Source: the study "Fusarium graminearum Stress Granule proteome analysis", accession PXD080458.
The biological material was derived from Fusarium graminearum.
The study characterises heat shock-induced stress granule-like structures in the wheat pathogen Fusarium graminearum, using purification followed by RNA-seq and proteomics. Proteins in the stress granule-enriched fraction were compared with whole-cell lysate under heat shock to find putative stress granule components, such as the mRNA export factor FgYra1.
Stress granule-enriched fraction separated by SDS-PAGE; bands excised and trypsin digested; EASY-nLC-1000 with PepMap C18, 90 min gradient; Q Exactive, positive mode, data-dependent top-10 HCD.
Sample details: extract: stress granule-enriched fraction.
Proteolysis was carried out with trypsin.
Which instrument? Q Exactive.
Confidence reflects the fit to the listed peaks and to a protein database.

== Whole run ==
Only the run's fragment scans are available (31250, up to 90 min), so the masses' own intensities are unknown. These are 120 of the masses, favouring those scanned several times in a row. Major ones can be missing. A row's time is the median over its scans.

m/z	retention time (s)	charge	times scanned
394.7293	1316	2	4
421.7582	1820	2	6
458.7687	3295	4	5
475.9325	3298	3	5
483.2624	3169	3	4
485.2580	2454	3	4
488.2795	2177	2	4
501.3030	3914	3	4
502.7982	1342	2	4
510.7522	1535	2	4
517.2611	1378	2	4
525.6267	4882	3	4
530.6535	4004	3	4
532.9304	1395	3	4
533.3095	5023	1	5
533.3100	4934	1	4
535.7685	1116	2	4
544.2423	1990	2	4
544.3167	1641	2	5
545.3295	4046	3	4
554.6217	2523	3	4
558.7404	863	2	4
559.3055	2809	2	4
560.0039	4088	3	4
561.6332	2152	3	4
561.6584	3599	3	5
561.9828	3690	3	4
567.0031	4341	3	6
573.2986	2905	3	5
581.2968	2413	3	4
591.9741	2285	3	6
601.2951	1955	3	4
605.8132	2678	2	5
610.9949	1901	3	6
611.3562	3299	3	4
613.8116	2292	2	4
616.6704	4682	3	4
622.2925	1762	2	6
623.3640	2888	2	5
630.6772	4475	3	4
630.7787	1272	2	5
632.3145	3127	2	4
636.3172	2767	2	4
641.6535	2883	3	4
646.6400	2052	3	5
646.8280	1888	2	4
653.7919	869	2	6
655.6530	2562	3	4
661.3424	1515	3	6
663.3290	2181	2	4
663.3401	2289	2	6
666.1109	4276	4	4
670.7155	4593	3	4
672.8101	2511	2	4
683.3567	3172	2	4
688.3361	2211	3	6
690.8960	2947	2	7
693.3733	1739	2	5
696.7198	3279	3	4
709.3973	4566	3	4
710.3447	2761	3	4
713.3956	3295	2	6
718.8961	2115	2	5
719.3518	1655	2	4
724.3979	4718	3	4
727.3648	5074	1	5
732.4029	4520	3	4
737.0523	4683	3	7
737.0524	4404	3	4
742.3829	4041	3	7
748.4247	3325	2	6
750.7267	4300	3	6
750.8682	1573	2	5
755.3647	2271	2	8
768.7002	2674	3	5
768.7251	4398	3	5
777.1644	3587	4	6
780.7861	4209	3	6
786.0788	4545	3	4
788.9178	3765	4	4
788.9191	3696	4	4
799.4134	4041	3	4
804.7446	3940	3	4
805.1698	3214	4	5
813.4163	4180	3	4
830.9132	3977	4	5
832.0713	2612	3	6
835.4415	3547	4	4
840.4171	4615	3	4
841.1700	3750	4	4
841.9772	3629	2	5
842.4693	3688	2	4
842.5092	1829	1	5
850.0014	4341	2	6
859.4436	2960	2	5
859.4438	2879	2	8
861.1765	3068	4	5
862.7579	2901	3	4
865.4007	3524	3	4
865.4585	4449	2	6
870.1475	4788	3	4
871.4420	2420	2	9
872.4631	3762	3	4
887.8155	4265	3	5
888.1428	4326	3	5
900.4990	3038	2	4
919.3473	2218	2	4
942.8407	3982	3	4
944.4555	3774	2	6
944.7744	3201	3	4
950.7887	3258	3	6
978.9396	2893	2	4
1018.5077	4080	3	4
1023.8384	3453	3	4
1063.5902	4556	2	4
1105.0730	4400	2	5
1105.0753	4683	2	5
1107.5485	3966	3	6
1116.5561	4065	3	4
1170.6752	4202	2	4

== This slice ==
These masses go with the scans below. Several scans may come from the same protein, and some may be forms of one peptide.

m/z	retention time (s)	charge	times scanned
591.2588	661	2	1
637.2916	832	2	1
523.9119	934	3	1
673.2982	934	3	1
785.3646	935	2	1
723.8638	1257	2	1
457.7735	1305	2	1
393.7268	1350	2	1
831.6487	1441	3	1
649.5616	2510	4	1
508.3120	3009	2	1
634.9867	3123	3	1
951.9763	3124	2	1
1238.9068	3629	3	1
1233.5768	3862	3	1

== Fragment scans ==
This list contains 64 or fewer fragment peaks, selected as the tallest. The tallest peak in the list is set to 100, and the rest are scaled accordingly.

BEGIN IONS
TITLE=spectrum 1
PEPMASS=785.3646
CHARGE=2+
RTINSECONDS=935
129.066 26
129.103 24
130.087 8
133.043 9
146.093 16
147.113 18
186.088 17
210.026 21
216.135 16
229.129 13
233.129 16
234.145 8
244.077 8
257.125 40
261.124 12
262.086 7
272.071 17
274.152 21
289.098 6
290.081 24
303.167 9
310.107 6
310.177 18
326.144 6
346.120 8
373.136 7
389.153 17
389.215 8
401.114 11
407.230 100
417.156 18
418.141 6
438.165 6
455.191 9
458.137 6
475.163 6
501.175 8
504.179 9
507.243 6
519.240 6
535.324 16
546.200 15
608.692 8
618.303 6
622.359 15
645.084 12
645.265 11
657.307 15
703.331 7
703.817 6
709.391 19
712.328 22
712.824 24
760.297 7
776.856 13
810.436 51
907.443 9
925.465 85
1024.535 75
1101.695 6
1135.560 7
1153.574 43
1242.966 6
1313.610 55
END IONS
Annotation: b2 at 129.066; y1-H2O at 129.103; y1-NH3 at 130.087; imm C(cam) at 133.043; y1 at 147.113; internal-GQ at 186.088; internal-SK at 216.135; a3 at 229.129; internal-PY-CO at 233.129; b3 at 257.125; internal-PY at 261.124; internal-C[+57.0215]E-CO at 262.086; internal-C[+57.0215]E-H2O at 272.071; internal-QC[+57.0215] at 289.098; internal-C[+57.0215]E at 290.081; internal-SSK at 303.167; y2 at 310.177; internal-GQC[+57.0215] at 346.120; internal-C[+57.0215]EV at 389.153; y3 at 407.230; b4 at 417.156; internal-QC[+57.0215]E at 418.141; internal-GQC[+57.0215]E at 475.163; internal-C[+57.0215]EVD at 504.179; y4 at 535.324; b5 at 546.200; y5 at 622.359; b6 at 645.265; y11++ at 657.307; y6 at 709.391; y12-H2O++ at 712.328; y12-NH3++ at 712.824; b7 at 760.297; p-NH3++ at 776.856; y7 at 810.436; y8 at 925.465; y9 at 1024.535; y10-H2O at 1135.560; y10 at 1153.574; y11 at 1313.610
Peptide: AGQC[+57.0215]EVDTSSKPYK
ID confidence: 99%
Other possibilities: none found
From: RRM domain-containing protein (FUG_LOCUS257876, A0A4E9DWL7, Gibberella zeae)

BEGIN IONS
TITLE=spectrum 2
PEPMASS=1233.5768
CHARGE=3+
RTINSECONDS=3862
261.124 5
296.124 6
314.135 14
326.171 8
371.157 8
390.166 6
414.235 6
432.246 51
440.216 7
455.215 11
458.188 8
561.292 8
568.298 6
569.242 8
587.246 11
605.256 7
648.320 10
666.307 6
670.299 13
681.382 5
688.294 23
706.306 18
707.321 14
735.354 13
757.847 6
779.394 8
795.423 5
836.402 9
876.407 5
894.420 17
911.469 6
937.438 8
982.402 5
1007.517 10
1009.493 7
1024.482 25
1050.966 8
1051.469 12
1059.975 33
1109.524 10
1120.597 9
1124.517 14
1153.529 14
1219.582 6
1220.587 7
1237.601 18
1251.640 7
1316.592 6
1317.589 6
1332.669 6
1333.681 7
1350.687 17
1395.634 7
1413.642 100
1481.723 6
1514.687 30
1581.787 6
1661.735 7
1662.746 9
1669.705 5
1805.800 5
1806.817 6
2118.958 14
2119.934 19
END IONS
Annotation: internal-PY at 261.124; internal-PTD-H2O at 296.124; internal-PTD at 314.135; internal-PLD at 326.171; internal-PTDG at 371.157; internal-PYE at 390.166; y4-H2O at 414.235; y4 at 432.246; internal-PLDN at 440.216; internal-EPLD at 455.215; internal-PTDGS at 458.188; y5 at 561.292; internal-PELDL at 568.298; internal-PTDGSF at 605.256; y6 at 648.320; internal-PLDNPE at 666.307; b6 at 670.299; internal-PELDLI at 681.382; y13++ at 707.321; y7 at 735.354; y14++ at 757.847; y8 at 836.402; y9 at 937.438; b9 at 1009.493; y10 at 1024.482; y20-H2O++ at 1050.966; y20-NH3++ at 1051.469; y20++ at 1059.975; y21++ at 1109.524; b10 at 1124.517; y11 at 1153.529; b11-H2O at 1219.582; b11-NH3 at 1220.587; b11 at 1237.601; y12 at 1316.592; y12 isotope at 1317.589; b12-H2O at 1332.669; b12-H2O isotope at 1333.681; b12 at 1350.687; y13-H2O at 1395.634; y13 at 1413.642; b13 at 1481.723; y14 at 1514.687; y15 at 1661.735; y15 isotope at 1662.746; y17 at 1805.800; y17 isotope at 1806.817; y20 at 2118.958
Peptide: TEPLDNPELDLIMVPTDGSFTPYESTTSSEPTSK
ID confidence: 99%
Other possibilities: none found
From: RRM domain-containing protein (FUG_LOCUS257876, A0A4E9DWL7, Gibberella zeae)

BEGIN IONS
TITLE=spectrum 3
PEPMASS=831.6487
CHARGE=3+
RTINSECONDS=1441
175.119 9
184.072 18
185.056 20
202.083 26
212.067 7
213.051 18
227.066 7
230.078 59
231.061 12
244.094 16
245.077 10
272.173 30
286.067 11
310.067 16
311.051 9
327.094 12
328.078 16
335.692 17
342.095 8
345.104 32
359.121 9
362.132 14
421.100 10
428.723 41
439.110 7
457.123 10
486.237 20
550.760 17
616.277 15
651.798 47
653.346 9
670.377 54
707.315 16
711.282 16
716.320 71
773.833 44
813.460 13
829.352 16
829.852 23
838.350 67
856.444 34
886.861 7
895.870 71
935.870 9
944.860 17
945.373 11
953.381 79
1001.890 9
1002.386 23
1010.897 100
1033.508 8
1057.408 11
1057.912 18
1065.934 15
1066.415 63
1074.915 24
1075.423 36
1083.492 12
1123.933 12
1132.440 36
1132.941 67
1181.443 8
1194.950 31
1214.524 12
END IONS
Annotation: y1 at 175.119; a2 at 202.083; b2-H2O at 212.067; b2-NH3 at 213.051; internal-DE-H2O at 227.066; b2 at 230.078; internal-DD at 231.061; internal-DQ at 244.094; internal-DE at 245.077; y2 at 272.173; b3-H2O at 327.094; b3-NH3 at 328.078; y5++ at 335.692; b3 at 345.104; internal-DDQ at 359.121; y7++ at 428.723; y8++ at 486.237; y9++ at 550.760; y10++ at 616.277; y11++ at 651.798; y5-NH3 at 653.346; y5 at 670.377; y12-H2O++ at 707.315; y12++ at 716.320; y13++ at 773.833; y14-H2O++ at 829.352; y14-H2O++ isotope at 829.852; y14++ at 838.350; y7 at 856.444; y15-H2O++ at 886.861; y15++ at 895.870; y16-NH3++ at 944.860; y16++ at 953.381; y17-H2O++ at 1001.890; y17-NH3++ at 1002.386; y17++ at 1010.897; y18-NH3++ at 1066.415; y18++ at 1074.915; y18++ isotope at 1075.423; y9-NH3 at 1083.492; y19-NH3++ at 1123.933; y19++ at 1132.440; y19++ isotope at 1132.941; y20-NH3++ at 1181.443; y10-NH3 at 1214.524
Peptide: NDDQDDDEDEAMEDADNQRPR
ID confidence: 99%
Other possibilities: none found
From: RRM domain-containing protein (FUG_LOCUS257876, A0A4E9DWL7, Gibberella zeae)

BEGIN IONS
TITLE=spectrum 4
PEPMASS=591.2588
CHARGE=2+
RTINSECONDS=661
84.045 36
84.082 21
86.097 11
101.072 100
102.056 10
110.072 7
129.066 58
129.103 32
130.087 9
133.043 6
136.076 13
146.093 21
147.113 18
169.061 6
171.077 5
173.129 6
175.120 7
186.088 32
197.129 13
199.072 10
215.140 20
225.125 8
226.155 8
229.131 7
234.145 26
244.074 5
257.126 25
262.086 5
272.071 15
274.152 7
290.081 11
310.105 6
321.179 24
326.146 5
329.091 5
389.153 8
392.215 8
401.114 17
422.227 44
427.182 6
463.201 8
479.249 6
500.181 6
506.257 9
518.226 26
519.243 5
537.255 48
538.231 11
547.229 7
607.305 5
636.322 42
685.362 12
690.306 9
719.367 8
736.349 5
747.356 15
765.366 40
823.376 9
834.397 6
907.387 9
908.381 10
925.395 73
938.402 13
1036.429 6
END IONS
Relative to scan 1, this peptide measures about 388.21 Da lighter. The peaks in common include that scan's b2, b3 and y1. Shifted by that mass: that scan's y5 to 234.145 (y2 here), y6 to 321.179 (y3 here), y7 to 422.227 (y4 here), y8 to 537.255 (y5 here), y9 to 636.322 (y6 here).
Annotation: imm E-H2O at 84.045; imm K-NH3 at 84.082; a2 at 101.072; imm E at 102.056; b2 at 129.066; y1-H2O at 129.103; y1-NH3 at 130.087; imm C(cam) at 133.043; y1 at 147.113; internal-GQ at 186.088; a3 at 229.131; y2 at 234.145; b3 at 257.126; internal-C[+57.0215]E-CO at 262.086; internal-C[+57.0215]E-H2O at 272.071; internal-C[+57.0215]E at 290.081; y3 at 321.179; internal-C[+57.0215]EV at 389.153; y4 at 422.227; y8++ at 463.201; y9-H2O++ at 518.226; y5-H2O at 519.243; y5 at 537.255; y10-NH3++ at 547.229; y6 at 636.322; y7-H2O at 747.356; y7 at 765.366; y8-H2O at 907.387; y8-NH3 at 908.381; y8 at 925.395; y9-NH3 at 1036.429
Peptide: AGQC[+57.0215]EVDTSSK
ID confidence: 99%
Other possibilities: none found
From: RRM domain-containing protein (FUG_LOCUS257876, A0A4E9DWL7, Gibberella zeae)

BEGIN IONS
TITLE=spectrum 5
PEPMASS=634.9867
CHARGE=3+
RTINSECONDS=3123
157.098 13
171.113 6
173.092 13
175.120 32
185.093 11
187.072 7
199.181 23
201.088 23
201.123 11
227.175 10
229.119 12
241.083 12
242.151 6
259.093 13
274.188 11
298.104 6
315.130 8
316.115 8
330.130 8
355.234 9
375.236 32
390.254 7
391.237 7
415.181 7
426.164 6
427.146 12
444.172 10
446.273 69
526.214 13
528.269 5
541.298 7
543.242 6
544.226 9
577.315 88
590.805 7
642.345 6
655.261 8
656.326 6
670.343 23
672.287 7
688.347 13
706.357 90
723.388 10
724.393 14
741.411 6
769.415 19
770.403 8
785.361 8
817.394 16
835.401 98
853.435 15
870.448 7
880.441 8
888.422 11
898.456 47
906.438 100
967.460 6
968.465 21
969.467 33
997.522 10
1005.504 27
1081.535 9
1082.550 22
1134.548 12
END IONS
Annotation: internal-VA at 171.113; internal-AT at 173.092; y1 at 175.120; internal-GE at 187.072; a2 at 199.181; internal-AE at 201.088; internal-TV at 201.123; b2 at 227.175; internal-EV at 229.119; internal-EE-H2O at 241.083; internal-LQ at 242.151; internal-EE at 259.093; y2 at 274.188; internal-GEE-H2O at 298.104; internal-QGE at 315.130; internal-GEE at 316.115; internal-AEE at 330.130; b3 at 355.234; y3 at 375.236; internal-GEEV at 415.181; internal-QGEE at 444.172; y4 at 446.273; b5 at 541.298; y5 at 577.315; a6 at 642.345; b6 at 670.343; y6-H2O at 688.347; y6 at 706.357; a7 at 741.411; b7 at 769.415; y7-H2O at 817.394; y7 at 835.401; b8-H2O at 880.441; y8-H2O at 888.422; b8 at 898.456; y8 at 906.438; b9 at 997.522; y9 at 1005.504; y10 at 1134.548
Peptide: LLQGEEVEVAEEMATVR
ID confidence: 99%
Other possibilities: none found
From: RRM domain-containing protein (FUG_LOCUS257876, A0A4E9DWL7, Gibberella zeae)

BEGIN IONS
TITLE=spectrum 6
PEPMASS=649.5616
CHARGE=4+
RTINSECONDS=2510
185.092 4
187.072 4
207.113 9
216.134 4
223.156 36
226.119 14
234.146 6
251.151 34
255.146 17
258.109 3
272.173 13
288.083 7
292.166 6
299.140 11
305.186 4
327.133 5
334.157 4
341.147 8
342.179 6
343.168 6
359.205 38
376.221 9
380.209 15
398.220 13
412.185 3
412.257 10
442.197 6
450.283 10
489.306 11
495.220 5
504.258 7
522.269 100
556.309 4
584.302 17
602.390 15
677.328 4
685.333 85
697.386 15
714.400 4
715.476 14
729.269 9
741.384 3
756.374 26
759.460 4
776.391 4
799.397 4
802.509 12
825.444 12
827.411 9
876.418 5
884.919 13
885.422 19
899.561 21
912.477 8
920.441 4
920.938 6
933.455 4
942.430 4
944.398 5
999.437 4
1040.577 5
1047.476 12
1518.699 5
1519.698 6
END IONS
Annotation: internal-SP at 185.092; internal-DA at 187.072; internal-SK at 216.134; a2 at 223.156; internal-PQ at 226.119; b2 at 251.151; y2-NH3 at 255.146; internal-DAA at 258.109; y2 at 272.173; internal-N[+0.9840]GD at 288.083; internal-YY-CO at 299.140; internal-YY at 327.133; internal-FW at 334.157; y3-NH3 at 342.179; y5++ at 343.168; y3 at 359.205; b3-H2O at 380.209; b3 at 398.220; internal-PQSE at 442.197; y4-H2O at 504.258; y4 at 522.269; a4 at 556.309; b4 at 584.302; y5 at 685.333; b5 at 697.386; b12++ at 741.384; y6 at 756.374; b6 at 825.444; y7 at 827.411; b15++ at 884.919; b15++ isotope at 885.422; b7 at 912.477; b16++ at 920.441; b16++ isotope at 920.938; y8 at 942.430; b8 at 1040.577
Peptide: HIFWLQSKPQSEN[+0.9840]GDAAYYSPR
ID confidence: 95%
Other possibilities: none found
From: RRM domain-containing protein (FUG_LOCUS257876, A0A4E9DWL7, Gibberella zeae)

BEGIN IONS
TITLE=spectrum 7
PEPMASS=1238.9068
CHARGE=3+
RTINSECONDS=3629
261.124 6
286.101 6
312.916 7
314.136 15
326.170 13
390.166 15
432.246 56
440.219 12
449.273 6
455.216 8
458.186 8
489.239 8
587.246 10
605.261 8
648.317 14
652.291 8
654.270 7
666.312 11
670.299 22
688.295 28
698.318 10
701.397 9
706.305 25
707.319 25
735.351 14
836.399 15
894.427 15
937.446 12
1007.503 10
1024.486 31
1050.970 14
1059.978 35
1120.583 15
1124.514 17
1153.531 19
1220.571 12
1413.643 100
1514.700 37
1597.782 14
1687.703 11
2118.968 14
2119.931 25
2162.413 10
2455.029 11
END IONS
Compared with scan 2, the neutral mass is about 15.99 Da heavier. Shared peaks include that scan's y9, y10, y11, y13, y13++, y14, y20 and y20++.
Annotation: internal-PY at 261.124; internal-PTD at 314.136; internal-PLD at 326.170; internal-PYE at 390.166; y4 at 432.246; internal-EPLD at 455.216; internal-PTDGS at 458.186; internal-DLIM[+15.9949] at 489.239; internal-PTDGSF at 605.261; y6 at 648.317; b6-H2O at 652.291; internal-PLDNPE at 666.312; b6 at 670.299; y13-H2O++ at 698.318; y13++ at 707.319; y7 at 735.351; y8 at 836.399; y9 at 937.446; y10 at 1024.486; y20-H2O++ at 1050.970; y20++ at 1059.978; b10 at 1124.514; y11 at 1153.531; b11-NH3 at 1220.571; y13 at 1413.643; y14 at 1514.700; y20 at 2118.968
Peptide: TEPLDNPELDLIM[+15.9949]VPTDGSFTPYESTTSSEPTSK
ID confidence: 90%
Other possibilities: none found
From: RRM domain-containing protein (FUG_LOCUS257876, A0A4E9DWL7, Gibberella zeae)

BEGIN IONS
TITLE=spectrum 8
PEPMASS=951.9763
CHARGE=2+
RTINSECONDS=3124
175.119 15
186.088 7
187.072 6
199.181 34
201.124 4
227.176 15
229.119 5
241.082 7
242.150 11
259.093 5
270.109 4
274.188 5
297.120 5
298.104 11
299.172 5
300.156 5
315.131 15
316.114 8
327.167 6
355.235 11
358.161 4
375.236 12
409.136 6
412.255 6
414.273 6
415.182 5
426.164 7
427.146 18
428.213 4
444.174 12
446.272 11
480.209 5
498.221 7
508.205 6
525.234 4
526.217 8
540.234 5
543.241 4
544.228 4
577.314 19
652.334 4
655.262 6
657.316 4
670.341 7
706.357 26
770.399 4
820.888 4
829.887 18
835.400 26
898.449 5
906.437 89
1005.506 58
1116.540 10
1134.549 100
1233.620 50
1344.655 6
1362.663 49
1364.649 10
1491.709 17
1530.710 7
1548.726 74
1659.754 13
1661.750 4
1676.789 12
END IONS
The same neutral mass as scan 5, in a different charge state and at about the same time. Shared peaks include scan 5's y3, y4, y5, y6, y7, y8, y9 and y10.
Annotation: y1 at 175.119; internal-QG at 186.088; internal-GE at 187.072; a2 at 199.181; internal-TV at 201.124; b2 at 227.176; internal-EV at 229.119; internal-EE-H2O at 241.082; internal-LQ at 242.150; internal-EE at 259.093; y2 at 274.188; internal-QGE-H2O at 297.120; internal-GEE-H2O at 298.104; internal-LQG at 299.172; internal-EVA at 300.156; internal-QGE at 315.131; internal-GEE at 316.114; b3 at 355.235; internal-EEV at 358.161; y3 at 375.236; b4 at 412.255; internal-GEEV at 415.182; internal-LQGE at 428.213; internal-QGEE at 444.174; y4 at 446.272; y5 at 577.314; b6-H2O at 652.334; b6 at 670.341; y6 at 706.357; y15-H2O++ at 829.887; y7 at 835.400; b8 at 898.449; y8 at 906.437; y9 at 1005.506; y10-H2O at 1116.540; y10 at 1134.549; y11 at 1233.620; y12-H2O at 1344.655; y12 at 1362.663; y13 at 1491.709; y14-H2O at 1530.710; y14 at 1548.726; y15-NH3 at 1659.754; y15 at 1676.789
Peptide: LLQGEEVEVAEEMATVR
ID confidence: 99%
Other possibilities: none found
From: RRM domain-containing protein (FUG_LOCUS257876, A0A4E9DWL7, Gibberella zeae)

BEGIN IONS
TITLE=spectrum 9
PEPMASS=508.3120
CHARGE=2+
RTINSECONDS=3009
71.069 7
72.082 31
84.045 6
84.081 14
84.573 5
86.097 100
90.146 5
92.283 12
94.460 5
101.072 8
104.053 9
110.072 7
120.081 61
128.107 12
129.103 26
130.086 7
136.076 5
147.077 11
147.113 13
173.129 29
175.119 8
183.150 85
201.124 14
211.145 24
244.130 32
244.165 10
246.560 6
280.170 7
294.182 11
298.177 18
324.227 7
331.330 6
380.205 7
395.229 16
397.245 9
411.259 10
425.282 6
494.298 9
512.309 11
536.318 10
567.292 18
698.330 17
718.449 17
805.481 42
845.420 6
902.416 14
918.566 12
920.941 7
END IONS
Annotation: imm K-NH3 at 84.081; imm L/I at 86.097; imm F at 120.081; y1-H2O at 129.103; y1-NH3 at 130.086; y1 at 147.113; internal-IS-CO at 173.129; a2 at 183.150; internal-IS at 201.124; b2 at 211.145; b3-H2O at 280.170; y2 at 294.182; b3 at 298.177; internal-PIL at 324.227; b4 at 395.229; internal-ISPI at 411.259; y6 at 718.449; y7 at 805.481; y8 at 918.566
Peptide: PISPILTFK
ID confidence: 99%
Other possibilities: none found
From: RRM domain-containing protein (FUG_LOCUS257876, A0A4E9DWL7, Gibberella zeae)

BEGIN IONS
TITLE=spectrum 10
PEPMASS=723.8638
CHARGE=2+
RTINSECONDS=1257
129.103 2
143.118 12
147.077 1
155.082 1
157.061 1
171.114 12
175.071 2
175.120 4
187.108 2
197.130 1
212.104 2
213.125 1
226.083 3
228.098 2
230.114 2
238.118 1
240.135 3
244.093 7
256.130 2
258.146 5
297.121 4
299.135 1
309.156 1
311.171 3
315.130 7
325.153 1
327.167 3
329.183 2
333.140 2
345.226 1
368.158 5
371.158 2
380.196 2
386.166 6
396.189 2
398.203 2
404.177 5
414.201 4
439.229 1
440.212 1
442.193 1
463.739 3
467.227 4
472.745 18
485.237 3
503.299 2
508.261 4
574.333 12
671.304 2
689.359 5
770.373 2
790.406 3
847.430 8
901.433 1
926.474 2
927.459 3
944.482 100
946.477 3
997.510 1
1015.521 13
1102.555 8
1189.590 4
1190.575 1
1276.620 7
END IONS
Annotation: a2 at 143.118; internal-SS-CO at 147.077; internal-PG at 155.082; internal-SS-H2O at 157.061; b2 at 171.114; internal-SS at 175.071; y1 at 175.120; internal-VS at 187.108; internal-ASA-H2O at 212.104; internal-ASA at 230.114; internal-SAP-H2O at 238.118; b3-H2O at 240.135; internal-SAP at 256.130; b3 at 258.146; b4-H2O at 327.167; internal-SAAV at 329.183; internal-SSSA at 333.140; y3 at 345.226; internal-PGTD at 371.158; b5-H2O at 414.201; internal-PGTDA at 442.193; y10-H2O++ at 463.739; y10++ at 472.745; b6-H2O at 485.237; y5 at 503.299; y11++ at 508.261; y6 at 574.333; y7 at 689.359; y8 at 790.406; y9 at 847.430; y10-H2O at 926.474; y10-NH3 at 927.459; y10 at 944.482; y11-H2O at 997.510; y11 at 1015.521; y12 at 1102.555; y13 at 1189.590; y14 at 1276.620
Peptide: AVSSSAPGTDASAAVR
ID confidence: 99%
Other possibilities: none found
From: RRM domain-containing protein (FUG_LOCUS257876, A0A4E9DWL7, Gibberella zeae)

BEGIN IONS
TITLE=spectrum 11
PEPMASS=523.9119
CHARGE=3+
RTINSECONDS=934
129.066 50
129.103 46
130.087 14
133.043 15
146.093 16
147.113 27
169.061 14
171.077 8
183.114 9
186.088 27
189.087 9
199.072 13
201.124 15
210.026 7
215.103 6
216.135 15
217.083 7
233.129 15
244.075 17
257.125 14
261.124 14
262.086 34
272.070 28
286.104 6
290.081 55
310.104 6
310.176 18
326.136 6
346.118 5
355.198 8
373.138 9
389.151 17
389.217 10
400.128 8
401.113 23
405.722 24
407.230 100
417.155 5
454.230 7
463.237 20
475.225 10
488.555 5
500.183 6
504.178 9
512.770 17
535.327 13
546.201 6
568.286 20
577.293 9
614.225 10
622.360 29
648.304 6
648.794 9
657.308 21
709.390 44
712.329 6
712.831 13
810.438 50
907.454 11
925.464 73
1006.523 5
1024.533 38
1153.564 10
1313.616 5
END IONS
Same neutral mass as scan 1, in a different charge state and at about the same time. Shared peaks include that scan's y4, y5, y6, y7, y8, y9, y11 and y11++.
Annotation: b2 at 129.066; y1-H2O at 129.103; y1-NH3 at 130.087; imm C(cam) at 133.043; y1 at 147.113; internal-TS-H2O at 171.077; internal-GQ at 186.088; internal-TS at 189.087; internal-DT-H2O at 199.072; internal-VD at 215.103; internal-SK at 216.135; internal-DT at 217.083; internal-PY-CO at 233.129; b3 at 257.125; internal-PY at 261.124; internal-C[+57.0215]E-CO at 262.086; internal-C[+57.0215]E-H2O at 272.070; internal-C[+57.0215]E at 290.081; y2 at 310.176; internal-GQC[+57.0215] at 346.118; y6++ at 355.198; internal-C[+57.0215]EV at 389.151; y3-H2O at 389.217; b4-NH3 at 400.128; y7++ at 405.722; y3 at 407.230; b4 at 417.155; y8-H2O++ at 454.230; y8++ at 463.237; internal-C[+57.0215]EVD at 504.178; y9++ at 512.770; y4 at 535.327; b5 at 546.201; y10-H2O++ at 568.286; y10++ at 577.293; y5 at 622.360; y11-H2O++ at 648.304; y11-NH3++ at 648.794; y11++ at 657.308; y6 at 709.390; y12-H2O++ at 712.329; y7 at 810.438; y8-H2O at 907.454; y8 at 925.464; y9-H2O at 1006.523; y9 at 1024.533; y11 at 1313.616
Peptide: AGQC[+57.0215]EVDTSSKPYK
ID confidence: 99%
Other possibilities: none found
From: RRM domain-containing protein (FUG_LOCUS257876, A0A4E9DWL7, Gibberella zeae)

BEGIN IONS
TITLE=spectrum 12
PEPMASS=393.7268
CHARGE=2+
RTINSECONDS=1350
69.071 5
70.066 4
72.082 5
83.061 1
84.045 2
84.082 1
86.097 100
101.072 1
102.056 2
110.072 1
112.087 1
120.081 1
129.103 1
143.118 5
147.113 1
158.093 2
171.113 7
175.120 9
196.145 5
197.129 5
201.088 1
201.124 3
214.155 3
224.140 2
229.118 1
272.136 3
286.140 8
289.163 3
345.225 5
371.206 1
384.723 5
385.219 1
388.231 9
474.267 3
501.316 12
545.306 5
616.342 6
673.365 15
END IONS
Annotation: imm V at 72.082; imm L/I at 86.097; imm R-NH3 at 112.087; a2 at 143.118; y1-NH3 at 158.093; b2 at 171.113; y1 at 175.120; internal-DI-CO at 201.124; internal-DI at 229.118; y2-NH3 at 272.136; b3 at 286.140; y2 at 289.163; y3-NH3 at 371.206; p-H2O++ at 384.723; p-NH3++ at 385.219; y3 at 388.231; y4 at 501.316; y5 at 616.342; y6 at 673.365
Peptide: IGDIVNR
ID confidence: 99%
Other possibilities: none found
From: RRM domain-containing protein (FUG_LOCUS257876, A0A4E9DWL7, Gibberella zeae)

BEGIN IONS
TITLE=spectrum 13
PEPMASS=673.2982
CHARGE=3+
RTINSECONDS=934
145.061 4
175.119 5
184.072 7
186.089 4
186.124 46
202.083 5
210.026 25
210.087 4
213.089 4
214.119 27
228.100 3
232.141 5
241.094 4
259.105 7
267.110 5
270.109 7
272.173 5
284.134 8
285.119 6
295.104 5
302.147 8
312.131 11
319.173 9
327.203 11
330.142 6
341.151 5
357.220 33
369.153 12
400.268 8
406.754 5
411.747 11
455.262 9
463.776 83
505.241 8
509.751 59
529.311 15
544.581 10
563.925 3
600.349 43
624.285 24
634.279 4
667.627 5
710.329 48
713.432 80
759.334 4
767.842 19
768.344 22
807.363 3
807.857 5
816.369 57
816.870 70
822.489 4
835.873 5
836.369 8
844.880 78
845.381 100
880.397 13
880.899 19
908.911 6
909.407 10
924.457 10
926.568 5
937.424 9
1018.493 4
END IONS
Annotation: b2 at 145.061; y1 at 175.119; b3-H2O at 184.072; internal-GGA at 186.089; b3 at 202.083; b4-H2O at 241.094; b4 at 259.105; internal-GPD at 270.109; y3-NH3 at 302.147; b5-H2O at 312.131; y3 at 319.173; b5 at 330.142; b6-H2O at 369.153; y5 at 505.241; y9++ at 509.751; y12++ at 624.285; y6 at 634.279; p-NH3+++ at 667.627; y14++ at 710.329; y15-NH3++ at 759.334; y15++ at 767.842; y15++ isotope at 768.344; y16-H2O++ at 807.363; y16-NH3++ at 807.857; y16++ at 816.369; y16++ isotope at 816.870; y17-H2O++ at 835.873; y17-NH3++ at 836.369; y17++ at 844.880; y17++ isotope at 845.381; y18++ at 880.397; y18++ isotope at 880.899; y19++ at 908.911; y19++ isotope at 909.407; y20++ at 937.424; y9 at 1018.493
Peptide: GSGGAGPDATGGDVREEGEGSR
ID confidence: 99%
Other possibilities: none found
From: RRM domain-containing protein (FUG_LOCUS257876, A0A4E9DWL7, Gibberella zeae)

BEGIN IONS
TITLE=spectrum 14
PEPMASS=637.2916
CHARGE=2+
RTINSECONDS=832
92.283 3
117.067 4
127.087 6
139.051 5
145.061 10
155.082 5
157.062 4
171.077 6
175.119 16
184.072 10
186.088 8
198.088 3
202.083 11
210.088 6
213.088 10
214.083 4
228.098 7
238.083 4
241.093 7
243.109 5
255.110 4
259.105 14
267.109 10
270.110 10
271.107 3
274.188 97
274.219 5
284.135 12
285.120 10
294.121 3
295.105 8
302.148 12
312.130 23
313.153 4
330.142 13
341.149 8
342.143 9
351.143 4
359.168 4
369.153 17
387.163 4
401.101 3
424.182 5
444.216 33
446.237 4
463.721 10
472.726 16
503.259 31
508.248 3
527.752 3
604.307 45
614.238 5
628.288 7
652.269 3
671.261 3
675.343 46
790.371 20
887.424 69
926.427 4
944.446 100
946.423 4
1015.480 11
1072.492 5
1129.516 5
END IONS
Relative to scan 13, this peptide measures about 744.30 Da lighter. Recurring here: scan 13's b2, b3, b4, b5 and y1. Shifted by that mass, divided by the ion's charge: scan 13's y9 to 274.188 (y2 here), y16++ to 444.216 (y9++ here), y17++ to 472.726 (y10++ here), y18++ to 508.248 (y11++ here).
Annotation: a2 at 117.067; internal-GP-CO at 127.087; b2 at 145.061; internal-GP at 155.082; y1 at 175.119; b3-H2O at 184.072; internal-GGA at 186.088; b3 at 202.083; internal-PD at 213.088; b4-H2O at 241.093; internal-GGAG at 243.109; b4 at 259.105; internal-GPD at 270.110; y2 at 274.188; a5 at 302.148; b5-H2O at 312.130; b5 at 330.142; internal-AGPD at 341.149; a6 at 359.168; b6-H2O at 369.153; b6 at 387.163; y9++ at 444.216; y4 at 446.237; y10-H2O++ at 463.721; y10++ at 472.726; y5 at 503.259; y11++ at 508.248; y12-H2O++ at 527.752; y6 at 604.307; p-H2O++ at 628.288; b9-H2O at 652.269; y7 at 675.343; y8 at 790.371; y9 at 887.424; y10-H2O at 926.427; y10 at 944.446; y11 at 1015.480; y13 at 1129.516
Peptide: GSGGAGPDATGGDVR
ID confidence: 99%
Other possibilities: none found
From: RRM domain-containing protein (FUG_LOCUS257876, A0A4E9DWL7, Gibberella zeae)

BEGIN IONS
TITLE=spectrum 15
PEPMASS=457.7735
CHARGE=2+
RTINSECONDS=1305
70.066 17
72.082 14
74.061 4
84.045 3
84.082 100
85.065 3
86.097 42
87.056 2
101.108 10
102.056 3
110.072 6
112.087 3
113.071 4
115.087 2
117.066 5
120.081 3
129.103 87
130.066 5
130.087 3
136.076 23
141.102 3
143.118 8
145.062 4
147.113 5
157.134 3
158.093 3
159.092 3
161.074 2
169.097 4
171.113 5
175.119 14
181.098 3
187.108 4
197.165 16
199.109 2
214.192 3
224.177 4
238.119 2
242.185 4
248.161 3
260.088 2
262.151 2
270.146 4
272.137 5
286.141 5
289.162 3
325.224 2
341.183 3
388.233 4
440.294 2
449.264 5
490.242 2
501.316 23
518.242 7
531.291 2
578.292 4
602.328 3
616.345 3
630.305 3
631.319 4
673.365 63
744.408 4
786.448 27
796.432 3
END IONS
Against scan 12, the neutral mass is about 128.09 Da heavier. The peaks in common include scan 12's y1, y2, y3, y4, y5 and y6.
Annotation: imm V at 72.082; imm K-NH3 at 84.082; imm L/I at 86.097; imm N at 87.056; a1 at 101.108; imm R-NH3 at 112.087; y1-NH3 at 158.093; y1 at 175.119; b4-NH3++ at 199.109; a2 at 214.192; b2-H2O at 224.177; b2 at 242.185; y2-NH3 at 272.137; internal-IGD at 286.141; y2 at 289.162; y3 at 388.233; p-NH3++ at 449.264; y4 at 501.316; y5 at 616.345; y6 at 673.365; y7 at 786.448
Peptide: KIGDIVNR
ID confidence: 99%
Other possibilities: none found
From: RRM domain-containing protein (FUG_LOCUS257876, A0A4E9DWL7, Gibberella zeae)

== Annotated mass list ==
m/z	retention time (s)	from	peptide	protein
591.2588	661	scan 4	AGQC[+57.0215]EVDTSSK	RRM domain-containing protein (A0A4E9DWL7)
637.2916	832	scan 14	GSGGAGPDATGGDVR	RRM domain-containing protein (A0A4E9DWL7)
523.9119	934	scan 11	AGQC[+57.0215]EVDTSSKPYK	RRM domain-containing protein (A0A4E9DWL7)
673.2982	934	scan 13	GSGGAGPDATGGDVREEGEGSR	RRM domain-containing protein (A0A4E9DWL7)
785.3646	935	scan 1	AGQC[+57.0215]EVDTSSKPYK	RRM domain-containing protein (A0A4E9DWL7)
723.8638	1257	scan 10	AVSSSAPGTDASAAVR	RRM domain-containing protein (A0A4E9DWL7)
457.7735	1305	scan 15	KIGDIVNR	RRM domain-containing protein (A0A4E9DWL7)
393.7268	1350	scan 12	IGDIVNR	RRM domain-containing protein (A0A4E9DWL7)
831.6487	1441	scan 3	NDDQDDDEDEAMEDADNQRPR	RRM domain-containing protein (A0A4E9DWL7)
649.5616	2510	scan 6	HIFWLQSKPQSEN[+0.9840]GDAAYYSPR	RRM domain-containing protein (A0A4E9DWL7)
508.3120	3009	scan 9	PISPILTFK	RRM domain-containing protein (A0A4E9DWL7)
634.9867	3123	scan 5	LLQGEEVEVAEEMATVR	RRM domain-containing protein (A0A4E9DWL7)
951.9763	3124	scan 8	LLQGEEVEVAEEMATVR	RRM domain-containing protein (A0A4E9DWL7)
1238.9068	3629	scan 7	TEPLDNPELDLIM[+15.9949]VPTDGSFTPYESTTSSEPTSK	RRM domain-containing protein (A0A4E9DWL7)
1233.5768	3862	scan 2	TEPLDNPELDLIMVPTDGSFTPYESTTSSEPTSK	RRM domain-containing protein (A0A4E9DWL7)

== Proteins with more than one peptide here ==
- Scans 1, 2, 3, 4, 5, 6, 7, 8, 9, 10, 11, 12, 13, 14 and 15: 12 peptides of RRM domain-containing protein (FUG_LOCUS257876, A0A4E9DWL7, Gibberella zeae). These scans cover residues 2-24, 51-84, 101-122, 125-170, 174-195 and 204-219 of its 741 residues.